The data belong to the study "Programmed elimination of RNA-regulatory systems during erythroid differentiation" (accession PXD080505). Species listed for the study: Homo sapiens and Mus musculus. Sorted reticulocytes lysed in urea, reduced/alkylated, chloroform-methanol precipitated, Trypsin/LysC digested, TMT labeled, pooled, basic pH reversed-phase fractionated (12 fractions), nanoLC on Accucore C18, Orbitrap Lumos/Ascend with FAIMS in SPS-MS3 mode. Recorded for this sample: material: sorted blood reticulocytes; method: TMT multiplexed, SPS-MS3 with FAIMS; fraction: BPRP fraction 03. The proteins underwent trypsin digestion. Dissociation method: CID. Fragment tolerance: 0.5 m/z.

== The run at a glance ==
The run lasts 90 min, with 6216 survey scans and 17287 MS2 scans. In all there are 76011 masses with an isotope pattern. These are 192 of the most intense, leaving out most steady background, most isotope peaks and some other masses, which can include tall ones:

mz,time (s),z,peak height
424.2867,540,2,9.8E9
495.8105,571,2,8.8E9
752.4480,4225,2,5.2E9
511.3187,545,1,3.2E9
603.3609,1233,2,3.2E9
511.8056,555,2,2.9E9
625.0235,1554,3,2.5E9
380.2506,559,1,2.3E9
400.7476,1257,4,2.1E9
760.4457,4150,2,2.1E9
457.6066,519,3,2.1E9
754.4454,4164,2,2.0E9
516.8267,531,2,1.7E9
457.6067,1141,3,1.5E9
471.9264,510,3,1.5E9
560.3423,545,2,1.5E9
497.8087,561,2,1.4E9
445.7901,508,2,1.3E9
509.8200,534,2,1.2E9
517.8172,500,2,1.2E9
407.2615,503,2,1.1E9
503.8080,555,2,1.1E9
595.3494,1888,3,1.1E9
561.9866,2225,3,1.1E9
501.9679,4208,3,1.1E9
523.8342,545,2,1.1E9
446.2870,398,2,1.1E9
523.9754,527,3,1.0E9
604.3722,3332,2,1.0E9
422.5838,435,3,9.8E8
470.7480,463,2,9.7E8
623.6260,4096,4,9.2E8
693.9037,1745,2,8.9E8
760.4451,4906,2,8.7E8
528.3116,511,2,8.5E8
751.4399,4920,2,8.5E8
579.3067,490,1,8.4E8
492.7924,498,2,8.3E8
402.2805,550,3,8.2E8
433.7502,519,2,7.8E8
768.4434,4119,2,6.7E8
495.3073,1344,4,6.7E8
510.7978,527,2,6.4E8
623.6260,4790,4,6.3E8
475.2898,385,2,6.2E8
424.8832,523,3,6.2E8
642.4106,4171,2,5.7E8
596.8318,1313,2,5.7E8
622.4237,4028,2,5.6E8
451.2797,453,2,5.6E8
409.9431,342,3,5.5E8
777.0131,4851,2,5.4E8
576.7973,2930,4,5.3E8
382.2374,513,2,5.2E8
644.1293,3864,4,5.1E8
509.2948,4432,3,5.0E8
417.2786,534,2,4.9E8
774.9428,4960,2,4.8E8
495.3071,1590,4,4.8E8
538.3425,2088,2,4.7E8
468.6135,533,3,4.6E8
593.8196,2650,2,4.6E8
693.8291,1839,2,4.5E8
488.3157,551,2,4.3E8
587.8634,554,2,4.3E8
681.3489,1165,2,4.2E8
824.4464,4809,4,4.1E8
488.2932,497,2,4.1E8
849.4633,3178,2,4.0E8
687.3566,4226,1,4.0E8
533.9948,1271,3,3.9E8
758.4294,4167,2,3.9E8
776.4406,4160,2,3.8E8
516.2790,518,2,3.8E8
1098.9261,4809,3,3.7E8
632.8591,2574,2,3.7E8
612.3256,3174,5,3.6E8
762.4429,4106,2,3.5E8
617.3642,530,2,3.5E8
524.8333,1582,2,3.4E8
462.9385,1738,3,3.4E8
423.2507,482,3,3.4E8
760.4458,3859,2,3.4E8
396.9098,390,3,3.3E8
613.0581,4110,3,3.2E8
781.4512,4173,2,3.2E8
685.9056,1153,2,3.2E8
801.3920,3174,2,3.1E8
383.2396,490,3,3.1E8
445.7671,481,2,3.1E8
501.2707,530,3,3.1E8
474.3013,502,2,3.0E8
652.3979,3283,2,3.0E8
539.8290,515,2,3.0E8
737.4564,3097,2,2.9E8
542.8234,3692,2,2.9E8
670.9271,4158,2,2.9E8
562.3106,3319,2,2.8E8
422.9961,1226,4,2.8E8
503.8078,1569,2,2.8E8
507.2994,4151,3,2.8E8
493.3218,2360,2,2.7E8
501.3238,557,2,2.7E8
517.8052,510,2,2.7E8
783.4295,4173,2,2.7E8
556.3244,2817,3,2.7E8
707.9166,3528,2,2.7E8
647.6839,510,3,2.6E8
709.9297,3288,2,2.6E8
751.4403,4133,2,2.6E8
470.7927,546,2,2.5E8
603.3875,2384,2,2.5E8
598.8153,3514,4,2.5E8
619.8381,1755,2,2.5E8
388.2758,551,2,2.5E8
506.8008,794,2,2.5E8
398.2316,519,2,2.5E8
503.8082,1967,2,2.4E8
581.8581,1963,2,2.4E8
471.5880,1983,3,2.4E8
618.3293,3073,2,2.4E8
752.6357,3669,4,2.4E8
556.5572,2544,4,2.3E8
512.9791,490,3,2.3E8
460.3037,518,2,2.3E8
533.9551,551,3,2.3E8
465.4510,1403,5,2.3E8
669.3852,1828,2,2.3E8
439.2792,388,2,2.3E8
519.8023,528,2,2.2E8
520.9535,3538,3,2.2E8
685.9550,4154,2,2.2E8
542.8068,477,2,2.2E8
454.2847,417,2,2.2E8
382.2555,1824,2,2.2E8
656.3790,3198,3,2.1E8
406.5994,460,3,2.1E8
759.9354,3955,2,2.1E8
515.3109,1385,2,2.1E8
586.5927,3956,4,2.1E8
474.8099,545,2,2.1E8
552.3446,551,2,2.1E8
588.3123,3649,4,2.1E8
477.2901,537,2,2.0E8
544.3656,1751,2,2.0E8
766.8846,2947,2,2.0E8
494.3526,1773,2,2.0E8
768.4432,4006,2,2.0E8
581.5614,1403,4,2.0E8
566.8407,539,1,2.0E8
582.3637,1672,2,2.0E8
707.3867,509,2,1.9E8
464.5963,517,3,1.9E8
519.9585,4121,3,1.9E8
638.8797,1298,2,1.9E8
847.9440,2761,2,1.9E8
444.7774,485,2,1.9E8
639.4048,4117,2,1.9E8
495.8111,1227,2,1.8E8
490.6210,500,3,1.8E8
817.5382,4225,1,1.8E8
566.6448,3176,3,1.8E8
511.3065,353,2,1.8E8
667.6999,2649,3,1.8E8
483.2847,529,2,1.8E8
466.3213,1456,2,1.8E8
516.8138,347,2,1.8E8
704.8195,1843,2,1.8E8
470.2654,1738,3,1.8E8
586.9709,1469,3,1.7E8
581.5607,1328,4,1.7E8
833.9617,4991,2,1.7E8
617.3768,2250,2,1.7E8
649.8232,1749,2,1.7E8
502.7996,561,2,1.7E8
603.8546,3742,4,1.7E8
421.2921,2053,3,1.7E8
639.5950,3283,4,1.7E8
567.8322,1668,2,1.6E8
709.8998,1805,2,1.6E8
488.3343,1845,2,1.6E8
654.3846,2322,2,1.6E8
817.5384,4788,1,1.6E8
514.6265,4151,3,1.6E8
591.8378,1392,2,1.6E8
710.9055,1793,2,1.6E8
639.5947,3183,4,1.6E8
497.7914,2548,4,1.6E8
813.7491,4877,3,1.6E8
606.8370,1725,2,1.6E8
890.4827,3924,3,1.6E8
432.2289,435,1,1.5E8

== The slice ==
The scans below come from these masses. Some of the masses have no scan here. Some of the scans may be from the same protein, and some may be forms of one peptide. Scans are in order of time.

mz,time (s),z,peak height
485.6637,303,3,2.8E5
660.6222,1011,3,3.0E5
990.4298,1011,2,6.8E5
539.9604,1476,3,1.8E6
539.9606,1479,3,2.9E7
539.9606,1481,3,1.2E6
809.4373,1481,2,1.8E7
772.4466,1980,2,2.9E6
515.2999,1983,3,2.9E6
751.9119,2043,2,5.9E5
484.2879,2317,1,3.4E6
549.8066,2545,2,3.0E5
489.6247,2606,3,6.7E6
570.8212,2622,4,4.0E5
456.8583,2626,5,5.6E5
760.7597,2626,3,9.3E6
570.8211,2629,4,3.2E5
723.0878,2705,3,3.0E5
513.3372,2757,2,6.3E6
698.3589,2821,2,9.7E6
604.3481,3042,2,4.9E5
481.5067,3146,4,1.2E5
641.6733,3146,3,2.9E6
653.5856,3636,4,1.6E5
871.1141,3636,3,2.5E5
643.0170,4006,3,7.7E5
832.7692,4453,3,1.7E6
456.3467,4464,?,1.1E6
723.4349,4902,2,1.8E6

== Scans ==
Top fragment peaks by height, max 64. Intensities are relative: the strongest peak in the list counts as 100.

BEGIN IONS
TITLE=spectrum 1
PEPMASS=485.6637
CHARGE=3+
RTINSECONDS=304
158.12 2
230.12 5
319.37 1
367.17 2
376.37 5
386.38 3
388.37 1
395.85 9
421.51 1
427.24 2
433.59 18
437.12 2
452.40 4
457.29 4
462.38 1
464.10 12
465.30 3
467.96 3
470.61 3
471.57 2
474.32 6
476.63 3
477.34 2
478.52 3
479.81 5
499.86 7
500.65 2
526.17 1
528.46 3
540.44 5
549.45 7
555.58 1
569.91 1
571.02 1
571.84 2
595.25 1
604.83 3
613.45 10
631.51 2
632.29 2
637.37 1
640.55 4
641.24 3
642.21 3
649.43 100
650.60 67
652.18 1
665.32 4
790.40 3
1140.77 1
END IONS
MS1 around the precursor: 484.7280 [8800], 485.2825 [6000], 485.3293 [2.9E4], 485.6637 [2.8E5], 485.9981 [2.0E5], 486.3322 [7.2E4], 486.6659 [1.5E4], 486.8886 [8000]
Interpreted peaks: 376.37 [y1+], 395.85 [y3++], 457.29 [b2+], 464.10 [y4++], 479.81 [parent-H2O+++], 499.86 [y5++], 528.46 [b3+], 540.44 [b6++], 665.32 [b4+], 790.40 [y3+]
Top candidate: VK(tmt)AHGK(tmt)K(tmt) [strong, 85%]
Source protein: Hemoglobin subunit beta-1 (Hbb-b1, P02088) (or a close relative)

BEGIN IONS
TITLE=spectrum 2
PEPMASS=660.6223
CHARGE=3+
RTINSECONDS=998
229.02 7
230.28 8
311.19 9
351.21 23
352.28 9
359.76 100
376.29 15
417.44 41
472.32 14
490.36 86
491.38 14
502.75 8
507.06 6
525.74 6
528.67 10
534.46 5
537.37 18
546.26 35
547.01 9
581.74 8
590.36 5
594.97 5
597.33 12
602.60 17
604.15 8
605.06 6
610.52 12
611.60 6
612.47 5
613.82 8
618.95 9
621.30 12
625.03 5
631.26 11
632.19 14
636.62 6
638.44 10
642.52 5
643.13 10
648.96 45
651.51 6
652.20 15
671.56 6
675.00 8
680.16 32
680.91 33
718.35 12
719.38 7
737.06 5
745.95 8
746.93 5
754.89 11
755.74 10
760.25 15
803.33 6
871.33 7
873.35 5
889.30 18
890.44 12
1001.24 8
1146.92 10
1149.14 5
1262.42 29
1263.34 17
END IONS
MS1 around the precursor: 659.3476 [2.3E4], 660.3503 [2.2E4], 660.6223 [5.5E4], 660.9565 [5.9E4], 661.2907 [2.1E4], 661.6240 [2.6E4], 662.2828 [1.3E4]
Interpreted peaks: 311.19 [y3++], 359.76 [y4++], 376.29 [y1+], 417.44 [y5++], 472.32 [y2-H2O+ or b4+], 490.36 [y2+], 491.38 [y2+ isotope], 537.37 [y7-H2O++], 546.26 [y7++], 621.30 [y3+], 632.19 [b5+], 675.00 [y9++], 680.16 [b11++], 718.35 [y4+], 719.38 [y4+ isotope], 745.95 [b12++ or y10-H2O++], 754.89 [y10++], 760.25 [b6+], 871.33 [b7-H2O+], 889.30 [b7+], 890.44 [b7+ isotope], 1262.42 [b10+], 1263.34 [b10+ isotope]
Top candidate: EDLNC(cam)QEEEDPMNK(tmt) [very strong, 99%]
Source protein: Eukaryotic translation initiation factor 3 subunit G (Eif3g, Q9Z1D1)

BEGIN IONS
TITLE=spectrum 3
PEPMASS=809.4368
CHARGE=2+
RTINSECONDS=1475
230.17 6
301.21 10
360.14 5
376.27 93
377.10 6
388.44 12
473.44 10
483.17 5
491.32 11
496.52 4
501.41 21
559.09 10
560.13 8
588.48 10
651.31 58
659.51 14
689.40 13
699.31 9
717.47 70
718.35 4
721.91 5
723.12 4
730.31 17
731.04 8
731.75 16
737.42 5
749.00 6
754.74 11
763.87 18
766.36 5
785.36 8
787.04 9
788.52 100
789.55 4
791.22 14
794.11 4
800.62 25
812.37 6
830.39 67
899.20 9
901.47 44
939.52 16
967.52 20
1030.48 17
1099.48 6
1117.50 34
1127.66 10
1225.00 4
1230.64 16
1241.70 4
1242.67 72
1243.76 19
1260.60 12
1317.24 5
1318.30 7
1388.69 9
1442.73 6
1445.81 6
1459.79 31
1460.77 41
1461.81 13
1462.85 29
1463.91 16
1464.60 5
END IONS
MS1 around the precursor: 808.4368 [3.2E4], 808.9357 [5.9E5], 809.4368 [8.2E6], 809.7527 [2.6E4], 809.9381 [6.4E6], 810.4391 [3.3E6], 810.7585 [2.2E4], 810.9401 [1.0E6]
Interpreted peaks: 301.21 [b1+], 360.14 [a2+], 376.27 [y1+], 377.10 [y1+ isotope], 473.44 [a3+], 483.17 [b3-H2O+], 491.32 [y2+], 501.41 [b3+], 588.48 [b4+], 651.31 [y3+], 659.51 [y9++], 689.40 [a5+], 699.31 [b5-H2O+], 717.47 [b5+], 718.35 [b5+ isotope], 788.52 [y4+], 789.55 [y4+ isotope], 800.62 [parent-H2O++], 812.37 [b6-H2O+], 830.39 [b6+], 901.47 [y5+], 939.52 [a7+], 967.52 [b7+], 1030.48 [y6+], 1117.50 [y7+], 1127.66 [b8+], 1230.64 [y8+], 1242.67 [b9+], 1243.76 [b9+ isotope]
Top candidate: (tmt)-ASLSELHC(cam)DK(tmt) [very strong, 99%]
Source protein: Hemoglobin subunit beta-1 (Hbb-b1, P02088) (or a close relative)

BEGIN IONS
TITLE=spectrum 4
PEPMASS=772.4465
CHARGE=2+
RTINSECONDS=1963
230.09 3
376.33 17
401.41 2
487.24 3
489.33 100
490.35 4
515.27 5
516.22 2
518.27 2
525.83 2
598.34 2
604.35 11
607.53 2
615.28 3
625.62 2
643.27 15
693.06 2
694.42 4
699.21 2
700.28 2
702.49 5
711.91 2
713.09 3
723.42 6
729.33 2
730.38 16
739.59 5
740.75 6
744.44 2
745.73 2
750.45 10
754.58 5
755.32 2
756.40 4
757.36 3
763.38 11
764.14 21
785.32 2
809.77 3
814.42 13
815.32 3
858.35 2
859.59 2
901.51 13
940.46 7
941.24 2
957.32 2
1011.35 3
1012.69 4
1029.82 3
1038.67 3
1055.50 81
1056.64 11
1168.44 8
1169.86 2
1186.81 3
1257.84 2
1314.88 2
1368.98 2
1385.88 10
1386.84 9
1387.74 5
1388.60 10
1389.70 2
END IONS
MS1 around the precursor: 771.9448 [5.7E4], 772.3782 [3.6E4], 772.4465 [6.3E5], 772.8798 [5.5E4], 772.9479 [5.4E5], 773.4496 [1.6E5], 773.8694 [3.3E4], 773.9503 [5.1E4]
Interpreted peaks: 376.33 [y1+], 487.24 [a3+], 489.33 [y2+], 490.35 [y2+ isotope], 515.27 [b3+], 516.22 [b3+ isotope], 604.35 [y3+], 615.28 [a4+], 643.27 [b4+], 730.38 [b5+], 763.38 [parent-H2O++], 814.42 [y5+], 815.32 [y5+ isotope], 901.51 [y6+], 940.46 [b7+], 1012.69 [y7-NH3+], 1055.50 [b8+], 1056.64 [b8+ isotope], 1168.44 [b9+]
Top candidate: (tmt)-GNNQSPIDIK(tmt) [very strong, 99%]
Source protein: Carbonic anhydrase 1 (Ca1, P13634)

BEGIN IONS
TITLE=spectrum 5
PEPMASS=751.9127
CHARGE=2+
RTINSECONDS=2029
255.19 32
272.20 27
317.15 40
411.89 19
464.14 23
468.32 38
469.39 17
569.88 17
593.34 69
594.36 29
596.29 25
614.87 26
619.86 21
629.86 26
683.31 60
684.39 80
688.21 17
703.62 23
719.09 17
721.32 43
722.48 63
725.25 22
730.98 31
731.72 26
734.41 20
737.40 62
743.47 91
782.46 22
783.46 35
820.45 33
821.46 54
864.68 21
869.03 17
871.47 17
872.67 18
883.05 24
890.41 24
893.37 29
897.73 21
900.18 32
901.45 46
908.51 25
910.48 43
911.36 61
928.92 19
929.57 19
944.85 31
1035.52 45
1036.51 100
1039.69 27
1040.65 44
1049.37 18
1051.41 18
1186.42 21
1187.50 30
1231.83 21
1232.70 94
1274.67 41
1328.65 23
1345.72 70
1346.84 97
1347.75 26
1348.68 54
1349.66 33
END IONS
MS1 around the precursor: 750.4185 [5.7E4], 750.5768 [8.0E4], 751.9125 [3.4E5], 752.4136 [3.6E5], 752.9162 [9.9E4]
Interpreted peaks: 272.20 [y2+], 317.15 [b1+], 464.14 [b2+], 468.32 [y4+], 593.34 [b3+], 594.36 [b3+ isotope], 596.29 [y6+], 683.31 [y7+], 721.32 [b4+], 782.46 [y8+], 820.45 [b5+], 890.41 [b6-NH3+], 893.37 [y9-NH3+], 910.48 [y9+], 1035.52 [b8+], 1328.65 [b11+]
Top candidate: (tmt)-SFEQVSGAPVPR [very strong, 99%]
Source protein: Hyccin (Hycc1, Q6P9N1)

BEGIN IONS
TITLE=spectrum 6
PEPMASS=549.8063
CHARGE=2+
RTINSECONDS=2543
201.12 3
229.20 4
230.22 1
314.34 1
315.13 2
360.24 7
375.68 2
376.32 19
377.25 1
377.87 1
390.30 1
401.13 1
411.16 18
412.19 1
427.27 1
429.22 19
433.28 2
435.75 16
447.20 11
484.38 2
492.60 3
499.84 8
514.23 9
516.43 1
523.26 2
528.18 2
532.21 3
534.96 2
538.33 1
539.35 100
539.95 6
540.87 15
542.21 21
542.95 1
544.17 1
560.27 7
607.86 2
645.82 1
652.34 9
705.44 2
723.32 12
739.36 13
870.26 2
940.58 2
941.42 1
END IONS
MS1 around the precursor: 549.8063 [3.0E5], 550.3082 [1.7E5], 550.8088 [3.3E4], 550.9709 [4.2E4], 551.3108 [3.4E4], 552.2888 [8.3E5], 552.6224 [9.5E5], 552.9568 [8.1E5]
Interpreted peaks: 201.12 [a2+], 229.20 [b2+], 360.24 [b3+], 376.32 [y1+], 377.25 [y1+ isotope], 429.22 [b4-H2O+], 435.75 [y5++], 447.20 [b4+], 492.60 [y6++], 532.21 [a5+], 539.35 [y2+], 540.87 [parent-H2O++], 542.21 [b5-H2O+], 560.27 [b5+], 652.34 [y3+], 705.44 [b6-H2O+], 723.32 [b6+], 739.36 [y4+]
Top candidate: DIMSIYK(tmt) [very strong, 99%]
Source protein: Ubiquitin-conjugating enzyme E2 Z (Ube2z, Q3UE37)

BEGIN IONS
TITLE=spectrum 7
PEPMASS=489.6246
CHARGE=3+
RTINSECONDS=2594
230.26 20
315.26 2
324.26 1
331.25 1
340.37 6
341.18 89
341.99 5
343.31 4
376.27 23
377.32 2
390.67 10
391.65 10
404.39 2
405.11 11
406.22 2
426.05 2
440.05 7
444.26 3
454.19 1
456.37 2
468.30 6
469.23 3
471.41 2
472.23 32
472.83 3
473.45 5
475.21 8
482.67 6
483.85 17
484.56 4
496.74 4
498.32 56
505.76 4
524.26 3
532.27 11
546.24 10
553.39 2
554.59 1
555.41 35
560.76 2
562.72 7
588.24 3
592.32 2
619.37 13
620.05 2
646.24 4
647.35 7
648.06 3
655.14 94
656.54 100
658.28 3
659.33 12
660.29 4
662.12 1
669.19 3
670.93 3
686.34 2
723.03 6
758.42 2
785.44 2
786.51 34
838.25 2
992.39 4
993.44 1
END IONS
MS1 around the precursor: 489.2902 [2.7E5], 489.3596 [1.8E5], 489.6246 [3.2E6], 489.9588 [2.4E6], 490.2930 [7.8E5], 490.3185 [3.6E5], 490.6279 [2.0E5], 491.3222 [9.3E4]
Interpreted peaks: 343.31 [b1+], 376.27 [y1+], 377.32 [y1+ isotope], 405.11 [b5++], 444.26 [a2+], 472.23 [b2+], 475.21 [y2+], 483.85 [parent-H2O+++], 496.74 [b7++], 498.32 [y7++], 546.24 [b8++], 562.72 [y8++], 588.24 [y3+], 659.33 [y4+], 660.29 [y4+ isotope], 992.39 [b7+], 993.44 [b7+ isotope]
Top candidate: (tmt)-IEANEALVK(tmt), carrying a sodium ion in place of a proton (+21.982 Da) at an undetermined site [strong, 90%]
Source protein: ATP synthase F(1) complex subunit delta, mitochondrial (Atp5f1d, Q9D3D9)

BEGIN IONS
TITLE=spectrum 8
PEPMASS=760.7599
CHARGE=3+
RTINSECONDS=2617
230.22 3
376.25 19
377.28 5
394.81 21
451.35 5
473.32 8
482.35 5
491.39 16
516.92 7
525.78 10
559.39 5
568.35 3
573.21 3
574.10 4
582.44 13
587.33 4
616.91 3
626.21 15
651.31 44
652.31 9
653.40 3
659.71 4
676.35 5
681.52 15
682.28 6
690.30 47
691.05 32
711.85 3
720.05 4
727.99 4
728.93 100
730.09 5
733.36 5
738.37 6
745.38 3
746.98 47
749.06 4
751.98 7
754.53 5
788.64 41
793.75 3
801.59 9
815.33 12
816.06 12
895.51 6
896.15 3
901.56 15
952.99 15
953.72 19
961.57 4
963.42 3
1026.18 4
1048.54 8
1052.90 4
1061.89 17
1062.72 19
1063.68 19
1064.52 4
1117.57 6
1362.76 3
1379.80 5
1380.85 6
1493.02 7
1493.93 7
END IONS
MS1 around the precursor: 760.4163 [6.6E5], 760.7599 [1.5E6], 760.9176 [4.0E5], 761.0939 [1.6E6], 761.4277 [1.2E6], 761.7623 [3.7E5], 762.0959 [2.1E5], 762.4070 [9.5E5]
Against scan 3, the neutral mass is about 662.40 Da heavier. Recurring here: that scan's y1+, y2+, y3+, y4+, y5+, y7+ and y9++. Shifted by that mass: scan 3's b5+ to 1379.80 (b9+ here), b6+ to 1493.02 (b10+ here).
Interpreted peaks: 376.25 [y1+], 377.28 [y1+ isotope], 394.81 [y4++], 451.35 [y5++], 473.32 [y2-H2O+], 482.35 [b5++], 491.39 [y2+], 525.78 [b6++], 582.44 [b7++], 587.33 [b1+], 626.21 [b8++], 651.31 [y3+], 652.31 [y3+ isotope], 659.71 [y9++], 681.52 [b9-H2O++], 690.30 [b9++], 745.38 [b3+], 746.98 [b10++], 788.64 [y4+], 815.33 [b11++], 895.51 [b12++], 901.56 [y5+], 952.99 [b13++], 1117.57 [y7+], 1379.80 [b9+], 1493.02 [b10+], 1493.93 [b10+ isotope]
Top candidate: (tmt)-K(tmt)GTFASLSELHC(cam)DK(tmt) [very strong, 99%]
Source protein: Hemoglobin subunit beta-1 (Hbb-b1, P02088) (or a close relative)

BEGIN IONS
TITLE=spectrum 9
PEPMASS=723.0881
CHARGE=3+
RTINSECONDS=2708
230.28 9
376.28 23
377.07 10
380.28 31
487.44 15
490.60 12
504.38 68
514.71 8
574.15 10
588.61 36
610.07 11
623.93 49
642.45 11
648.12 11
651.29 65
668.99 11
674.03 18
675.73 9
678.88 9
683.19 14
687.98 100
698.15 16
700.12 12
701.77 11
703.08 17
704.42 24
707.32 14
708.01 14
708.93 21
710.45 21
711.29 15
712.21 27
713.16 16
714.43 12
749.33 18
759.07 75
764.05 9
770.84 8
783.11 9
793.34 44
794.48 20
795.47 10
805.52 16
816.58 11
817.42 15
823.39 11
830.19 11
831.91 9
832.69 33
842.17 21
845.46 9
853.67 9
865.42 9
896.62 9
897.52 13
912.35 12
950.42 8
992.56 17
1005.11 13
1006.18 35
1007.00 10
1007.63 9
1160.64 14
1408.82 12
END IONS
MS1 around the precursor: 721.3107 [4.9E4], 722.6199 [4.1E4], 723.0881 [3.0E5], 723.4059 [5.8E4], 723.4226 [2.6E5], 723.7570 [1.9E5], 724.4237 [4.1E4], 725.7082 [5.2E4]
Interpreted peaks: 376.28 [y1+], 380.28 [b3++], 504.38 [y2+], 588.61 [b7++], 623.93 [b8++], 651.29 [y3+], 678.88 [b9-H2O++], 687.98 [b9++], 704.42 [y4-H2O+], 714.43 [b10-H2O++], 759.07 [b11++], 793.34 [y5+], 794.48 [y5+ isotope], 823.39 [b12-H2O++], 832.69 [b12++], 896.62 [b13++], 992.56 [y7+], 1007.63 [b5+], 1160.64 [y9+], 1408.82 [y11+]
Top candidate: (tmt)-GK(tmt)DFTPAAQAAFQK(tmt) [very strong, 99%]
Source protein: Hemoglobin subunit beta-1 (Hbb-b1, P02088) (or a close relative)

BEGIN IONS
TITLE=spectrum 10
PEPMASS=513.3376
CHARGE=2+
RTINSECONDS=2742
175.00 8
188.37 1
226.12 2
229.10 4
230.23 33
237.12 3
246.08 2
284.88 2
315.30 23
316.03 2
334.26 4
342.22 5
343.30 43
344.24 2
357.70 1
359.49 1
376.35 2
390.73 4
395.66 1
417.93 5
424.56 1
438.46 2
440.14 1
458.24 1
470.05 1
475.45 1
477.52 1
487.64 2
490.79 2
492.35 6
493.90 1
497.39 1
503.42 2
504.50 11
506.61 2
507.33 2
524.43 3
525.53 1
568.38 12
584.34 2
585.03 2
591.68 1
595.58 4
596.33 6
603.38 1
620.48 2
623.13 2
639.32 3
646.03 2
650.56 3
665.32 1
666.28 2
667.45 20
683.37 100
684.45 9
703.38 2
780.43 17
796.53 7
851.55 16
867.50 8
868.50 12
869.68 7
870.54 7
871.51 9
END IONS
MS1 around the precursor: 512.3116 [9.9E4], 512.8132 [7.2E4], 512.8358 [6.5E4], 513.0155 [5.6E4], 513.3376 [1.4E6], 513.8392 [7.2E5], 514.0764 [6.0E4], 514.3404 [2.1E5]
Interpreted peaks: 175.00 [y1+], 229.10 [y2-NH3+], 315.30 [a1+], 343.30 [b1+], 504.50 [parent-H2O++], 568.38 [b3+], 667.45 [b4+], 683.37 [y6+], 684.45 [y6+ isotope], 780.43 [b5+], 851.55 [b6+]
Top candidate: (tmt)-LPQVLAR [strong, 95%]
Source protein: Methyltransferase like 27 (Mettl27, Q8BGM4)

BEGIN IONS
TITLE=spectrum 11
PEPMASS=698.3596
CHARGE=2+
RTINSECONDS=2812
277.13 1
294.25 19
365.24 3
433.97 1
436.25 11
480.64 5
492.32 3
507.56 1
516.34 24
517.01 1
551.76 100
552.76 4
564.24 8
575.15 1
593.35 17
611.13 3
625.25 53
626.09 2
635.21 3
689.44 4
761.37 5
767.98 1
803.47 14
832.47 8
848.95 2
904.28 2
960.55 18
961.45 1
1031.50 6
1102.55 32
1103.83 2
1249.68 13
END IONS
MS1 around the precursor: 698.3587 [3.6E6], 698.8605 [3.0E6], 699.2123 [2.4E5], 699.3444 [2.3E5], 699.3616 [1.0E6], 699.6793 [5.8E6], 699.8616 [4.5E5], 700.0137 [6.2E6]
Interpreted peaks: 277.13 [y2-NH3+], 294.25 [y2+], 365.24 [y3+], 436.25 [y4+], 492.32 [b2+], 564.24 [y5+], 593.35 [b3+], 635.21 [y6+], 761.37 [b5+], 803.47 [y8+], 832.47 [b6+], 960.55 [b7+], 961.45 [b7+ isotope], 1031.50 [b8+], 1102.55 [b9+], 1249.68 [b10+]
Top candidate: (tmt)-DFTPAAQAAFQ [very strong, 99%]
Source protein: Hemoglobin subunit beta-1 (Hbb-b1, P02088) (or a close relative)

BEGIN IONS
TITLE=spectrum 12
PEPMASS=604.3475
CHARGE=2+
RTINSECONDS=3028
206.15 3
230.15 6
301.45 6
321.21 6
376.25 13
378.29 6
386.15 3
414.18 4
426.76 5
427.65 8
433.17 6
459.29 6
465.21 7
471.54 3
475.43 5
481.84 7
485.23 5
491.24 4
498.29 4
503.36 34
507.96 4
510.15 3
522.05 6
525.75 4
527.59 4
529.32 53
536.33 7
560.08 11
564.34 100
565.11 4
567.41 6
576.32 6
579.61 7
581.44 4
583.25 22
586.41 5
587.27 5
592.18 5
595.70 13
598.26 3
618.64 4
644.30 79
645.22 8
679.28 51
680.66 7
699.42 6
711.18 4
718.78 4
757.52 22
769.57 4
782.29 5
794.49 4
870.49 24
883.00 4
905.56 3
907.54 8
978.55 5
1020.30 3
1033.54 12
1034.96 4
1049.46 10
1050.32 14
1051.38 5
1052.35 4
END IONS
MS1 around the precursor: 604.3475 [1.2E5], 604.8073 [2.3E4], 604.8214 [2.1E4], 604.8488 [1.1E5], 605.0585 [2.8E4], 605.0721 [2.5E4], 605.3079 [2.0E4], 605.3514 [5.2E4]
Interpreted peaks: 321.21 [y2-NH3+], 414.18 [b2+], 529.32 [b3+], 564.34 [y4+], 644.30 [b4+], 645.22 [b4+ isotope], 679.28 [y5+], 757.52 [b5+], 794.49 [y6+], 870.49 [b6+], 907.54 [y7+], 1033.54 [b7+]
Top candidate: (tmt)-ALDDIIYR [very strong, 99%]
Source protein: Hyccin (Hycc1, Q6P9N1)

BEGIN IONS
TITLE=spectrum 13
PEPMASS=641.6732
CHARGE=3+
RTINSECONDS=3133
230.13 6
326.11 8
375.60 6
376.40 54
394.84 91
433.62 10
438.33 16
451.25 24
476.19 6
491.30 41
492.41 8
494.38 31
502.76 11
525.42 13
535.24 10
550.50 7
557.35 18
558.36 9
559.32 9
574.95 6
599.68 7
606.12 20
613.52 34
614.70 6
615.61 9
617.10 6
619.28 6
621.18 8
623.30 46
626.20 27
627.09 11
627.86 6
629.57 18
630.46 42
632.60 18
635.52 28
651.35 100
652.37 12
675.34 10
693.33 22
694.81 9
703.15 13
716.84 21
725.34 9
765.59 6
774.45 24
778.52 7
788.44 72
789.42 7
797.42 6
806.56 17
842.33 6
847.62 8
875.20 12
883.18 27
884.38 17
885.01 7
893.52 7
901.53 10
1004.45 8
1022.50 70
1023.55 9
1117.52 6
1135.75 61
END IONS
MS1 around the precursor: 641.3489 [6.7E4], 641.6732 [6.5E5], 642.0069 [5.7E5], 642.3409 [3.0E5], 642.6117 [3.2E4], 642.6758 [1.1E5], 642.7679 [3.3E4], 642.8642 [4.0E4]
Against scan 3, this peptide measures about 305.14 Da heavier. The peaks in common include that scan's y1+, y2+, y3+, y4+, y5+ and y7+. Moved by the same mass: that scan's b3+ to 806.56 (b6+ here), b4+ to 893.52 (b7+ here), b5+ to 1022.50 (b8+ here), b6+ to 1135.75 (b9+ here).
Interpreted peaks: 326.11 [y3++], 376.40 [y1+], 394.84 [y4++ or b6-H2O++], 438.33 [b7-H2O++], 451.25 [y5++], 491.30 [y2+], 492.41 [y2+ isotope], 502.76 [b8-H2O++], 535.24 [b3+], 651.35 [y3+], 652.37 [y3+ isotope], 675.34 [b5-H2O+], 693.33 [b5+], 694.81 [y10++], 716.84 [b11++], 765.59 [b12-H2O++], 774.45 [b12++], 788.44 [y4+], 789.42 [y4+ isotope], 806.56 [b6+], 893.52 [b7+], 901.53 [y5+], 1004.45 [b8-H2O+], 1022.50 [b8+], 1023.55 [b8+ isotope], 1117.52 [y7+], 1135.75 [b9+]
Top candidate: (tmt)-GTFASLSELHC(cam)DK(tmt) [very strong, 99%]
Source protein: Hemoglobin subunit beta-1 (Hbb-b1, P02088) (or a close relative)

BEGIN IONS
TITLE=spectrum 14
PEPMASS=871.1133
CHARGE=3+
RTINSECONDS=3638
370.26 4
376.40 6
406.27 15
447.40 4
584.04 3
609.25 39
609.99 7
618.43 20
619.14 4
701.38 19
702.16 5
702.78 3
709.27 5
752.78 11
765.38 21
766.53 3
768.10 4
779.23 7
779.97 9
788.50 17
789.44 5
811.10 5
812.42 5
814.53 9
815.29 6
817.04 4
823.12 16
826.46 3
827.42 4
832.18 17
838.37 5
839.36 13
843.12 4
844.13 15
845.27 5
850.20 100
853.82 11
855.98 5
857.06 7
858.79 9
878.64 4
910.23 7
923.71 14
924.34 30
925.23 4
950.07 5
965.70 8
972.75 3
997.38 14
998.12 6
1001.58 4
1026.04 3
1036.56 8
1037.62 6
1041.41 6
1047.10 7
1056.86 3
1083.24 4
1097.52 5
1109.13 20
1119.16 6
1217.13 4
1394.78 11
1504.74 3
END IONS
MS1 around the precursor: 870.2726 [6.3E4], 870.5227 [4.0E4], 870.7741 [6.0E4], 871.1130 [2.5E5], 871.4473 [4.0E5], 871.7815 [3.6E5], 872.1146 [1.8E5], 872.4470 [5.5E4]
Interpreted peaks: 376.40 [y1+], 406.27 [b4++], 447.40 [y2+], 609.25 [b8++], 618.43 [y4+], 709.27 [b10++], 752.78 [b11++], 765.38 [y5+], 766.53 [y5+ isotope], 788.50 [b12++], 823.12 [b13-H2O++], 832.18 [b13++], 858.79 [b14-H2O++ or b14-NH3++], 878.64 [y6+], 924.34 [b15++], 997.38 [b16++], 1026.04 [b17++], 1036.56 [y8+], 1037.62 [y8+ isotope], 1083.24 [b18++], 1394.78 [y12+], 1504.74 [b11+]
Top candidate: (tmt)-RYFDSFGDLSSASAIM(ox)GNAK(tmt) [very strong, 99%]
Source protein: Hemoglobin subunit beta-1 (Hbb-b1, P02088) (or a close relative)

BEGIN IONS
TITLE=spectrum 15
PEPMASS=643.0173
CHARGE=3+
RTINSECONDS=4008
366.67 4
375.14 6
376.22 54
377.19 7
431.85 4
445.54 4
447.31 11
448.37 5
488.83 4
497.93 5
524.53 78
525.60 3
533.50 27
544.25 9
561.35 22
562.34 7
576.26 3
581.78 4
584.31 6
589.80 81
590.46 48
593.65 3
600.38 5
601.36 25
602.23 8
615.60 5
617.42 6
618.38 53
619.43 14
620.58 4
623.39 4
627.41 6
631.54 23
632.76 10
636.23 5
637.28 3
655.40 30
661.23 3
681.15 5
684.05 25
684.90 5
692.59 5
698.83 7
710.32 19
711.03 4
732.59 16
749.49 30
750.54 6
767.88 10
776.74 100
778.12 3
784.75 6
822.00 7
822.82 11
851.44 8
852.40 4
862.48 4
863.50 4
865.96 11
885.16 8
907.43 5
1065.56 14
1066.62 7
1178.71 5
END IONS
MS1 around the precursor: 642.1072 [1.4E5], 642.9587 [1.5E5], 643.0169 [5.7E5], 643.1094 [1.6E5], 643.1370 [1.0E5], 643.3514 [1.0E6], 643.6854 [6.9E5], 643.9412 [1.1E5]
Against scan 14, this peptide measures about 684.29 Da lighter. The peaks in common include scan 14's y1+, y2+ and y4+. Moved by the same mass, divided by the ion's charge: that scan's b16++ to 655.40 (b11++ here), b17++ to 684.05 (b12++ here).
Interpreted peaks: 376.22 [y1+], 447.31 [y2+], 448.37 [y2+ isotope], 497.93 [b8++], 524.53 [b9-H2O++], 533.50 [b9++], 544.25 [y3-NH3+], 561.35 [y3+], 562.34 [y3+ isotope], 589.80 [y10++ or b10++], 600.38 [y4-H2O+], 601.36 [y4-NH3+], 602.23 [y4-NH3+ isotope], 618.38 [y4+], 619.43 [y4+ isotope], 655.40 [b11++], 684.05 [b12++], 749.49 [y5+ or b5+], 776.74 [b14++], 862.48 [y6+], 907.43 [b7+], 1065.56 [b9+], 1066.62 [b9+ isotope]
Top candidate: (tmt)-FGDLSSASAIMGNAK(tmt) [very strong, 99%]
Source protein: Hemoglobin subunit beta-1 (Hbb-b1, P02088) (or a close relative)

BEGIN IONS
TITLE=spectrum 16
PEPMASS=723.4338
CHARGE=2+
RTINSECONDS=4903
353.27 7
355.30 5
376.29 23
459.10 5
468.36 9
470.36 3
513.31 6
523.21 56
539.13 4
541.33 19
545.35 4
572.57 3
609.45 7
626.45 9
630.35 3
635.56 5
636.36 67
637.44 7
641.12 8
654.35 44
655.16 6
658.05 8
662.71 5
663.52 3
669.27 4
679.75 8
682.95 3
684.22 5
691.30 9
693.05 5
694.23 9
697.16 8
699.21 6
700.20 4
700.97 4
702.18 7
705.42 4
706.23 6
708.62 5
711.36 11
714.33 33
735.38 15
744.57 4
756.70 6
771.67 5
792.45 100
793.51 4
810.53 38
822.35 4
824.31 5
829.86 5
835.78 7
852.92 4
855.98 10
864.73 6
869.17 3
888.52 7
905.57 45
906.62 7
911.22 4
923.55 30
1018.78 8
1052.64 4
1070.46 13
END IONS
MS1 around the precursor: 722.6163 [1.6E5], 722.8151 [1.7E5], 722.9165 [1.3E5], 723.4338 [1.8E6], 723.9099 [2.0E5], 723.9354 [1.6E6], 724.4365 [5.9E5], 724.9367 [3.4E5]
Interpreted peaks: 376.29 [y1+], 513.31 [a6+], 523.21 [y2+], 541.33 [b6+], 545.35 [y8++], 626.45 [a7+], 630.35 [y10++], 636.36 [y3+], 637.44 [y3+ isotope], 654.35 [b7+], 655.16 [b7+ isotope], 711.36 [b8+], 714.33 [parent-H2O++], 735.38 [y4+], 792.45 [y5+], 793.51 [y5+ isotope], 810.53 [b9+], 888.52 [y6-NH3+], 905.57 [y6+], 906.62 [y6+ isotope], 923.55 [b10+], 1052.64 [b11-H2O+], 1070.46 [b11+]
Top candidate: ADGLAILGVLM(ox)K(tmt) [very strong, 99%]
Source protein: Carbonic anhydrase 1 (Ca1, P13634)

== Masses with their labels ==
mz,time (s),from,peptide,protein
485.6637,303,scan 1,VK(tmt)AHGK(tmt)K(tmt),Hbb-b1 (or a close relative)
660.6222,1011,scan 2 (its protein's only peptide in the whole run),EDLNC(cam)QEEEDPMNK(tmt),Eif3g (rests on one peptide)
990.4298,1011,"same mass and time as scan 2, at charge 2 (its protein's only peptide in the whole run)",EDLNC(cam)QEEEDPMNK(tmt),Eif3g (rests on one peptide)
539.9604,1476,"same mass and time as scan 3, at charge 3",(tmt)-ASLSELHC(cam)DK(tmt),Hbb-b1 (or a close relative)
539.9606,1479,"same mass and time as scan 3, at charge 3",(tmt)-ASLSELHC(cam)DK(tmt),Hbb-b1 (or a close relative)
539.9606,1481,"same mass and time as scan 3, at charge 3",(tmt)-ASLSELHC(cam)DK(tmt),Hbb-b1 (or a close relative)
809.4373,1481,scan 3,(tmt)-ASLSELHC(cam)DK(tmt),Hbb-b1 (or a close relative)
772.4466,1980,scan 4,(tmt)-GNNQSPIDIK(tmt),Ca1
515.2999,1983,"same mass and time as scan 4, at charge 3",(tmt)-GNNQSPIDIK(tmt),Ca1
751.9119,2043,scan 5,(tmt)-SFEQVSGAPVPR,Hycc1
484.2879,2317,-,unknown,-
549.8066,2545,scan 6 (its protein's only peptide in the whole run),DIMSIYK(tmt),Ube2z (rests on one peptide)
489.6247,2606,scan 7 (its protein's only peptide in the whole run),"(tmt)-IEANEALVK(tmt), carrying a sodium ion in place of a proton (+21.982 Da) at an undetermined site",Atp5f1d (rests on one peptide)
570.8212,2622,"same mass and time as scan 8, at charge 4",(tmt)-K(tmt)GTFASLSELHC(cam)DK(tmt),Hbb-b1 (or a close relative)
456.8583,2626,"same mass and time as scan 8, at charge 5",(tmt)-K(tmt)GTFASLSELHC(cam)DK(tmt),Hbb-b1 (or a close relative)
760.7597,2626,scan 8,(tmt)-K(tmt)GTFASLSELHC(cam)DK(tmt),Hbb-b1 (or a close relative)
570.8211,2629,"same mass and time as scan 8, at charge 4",(tmt)-K(tmt)GTFASLSELHC(cam)DK(tmt),Hbb-b1 (or a close relative)
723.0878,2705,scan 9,(tmt)-GK(tmt)DFTPAAQAAFQK(tmt),Hbb-b1 (or a close relative)
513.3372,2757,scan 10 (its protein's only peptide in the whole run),(tmt)-LPQVLAR,Mettl27 (rests on one peptide)
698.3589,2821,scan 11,(tmt)-DFTPAAQAAFQ,Hbb-b1 (or a close relative)
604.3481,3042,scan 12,(tmt)-ALDDIIYR,Hycc1
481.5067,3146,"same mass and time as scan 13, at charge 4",(tmt)-GTFASLSELHC(cam)DK(tmt),Hbb-b1 (or a close relative)
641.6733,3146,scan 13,(tmt)-GTFASLSELHC(cam)DK(tmt),Hbb-b1 (or a close relative)
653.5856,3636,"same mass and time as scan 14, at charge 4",(tmt)-RYFDSFGDLSSASAIM(ox)GNAK(tmt),Hbb-b1 (or a close relative)
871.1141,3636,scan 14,(tmt)-RYFDSFGDLSSASAIM(ox)GNAK(tmt),Hbb-b1 (or a close relative)
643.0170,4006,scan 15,(tmt)-FGDLSSASAIMGNAK(tmt),Hbb-b1 (or a close relative)
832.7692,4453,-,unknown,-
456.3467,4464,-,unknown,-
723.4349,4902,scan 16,ADGLAILGVLM(ox)K(tmt),Ca1

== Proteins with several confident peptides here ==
- Scans 1, 3, 8, 9, 11, 13, 14 and 15: 8 peptides of Hemoglobin subunit beta-1 (Hbb-b1, P02088). These scans cover residues 41-67, 83-96 and 120-133 of its 147 residues. 6 of the peptides could also come from a close relative.
- Scans 4 and 16: 2 peptides of Carbonic anhydrase 1 (Ca1, P13634). These scans cover residues 26-35 and 139-150 of its 261 residues.
- Scans 5 and 12: 2 peptides of Hyccin (Hycc1, Q6P9N1). These scans cover residues 259-266 and 453-464 of its 521 residues.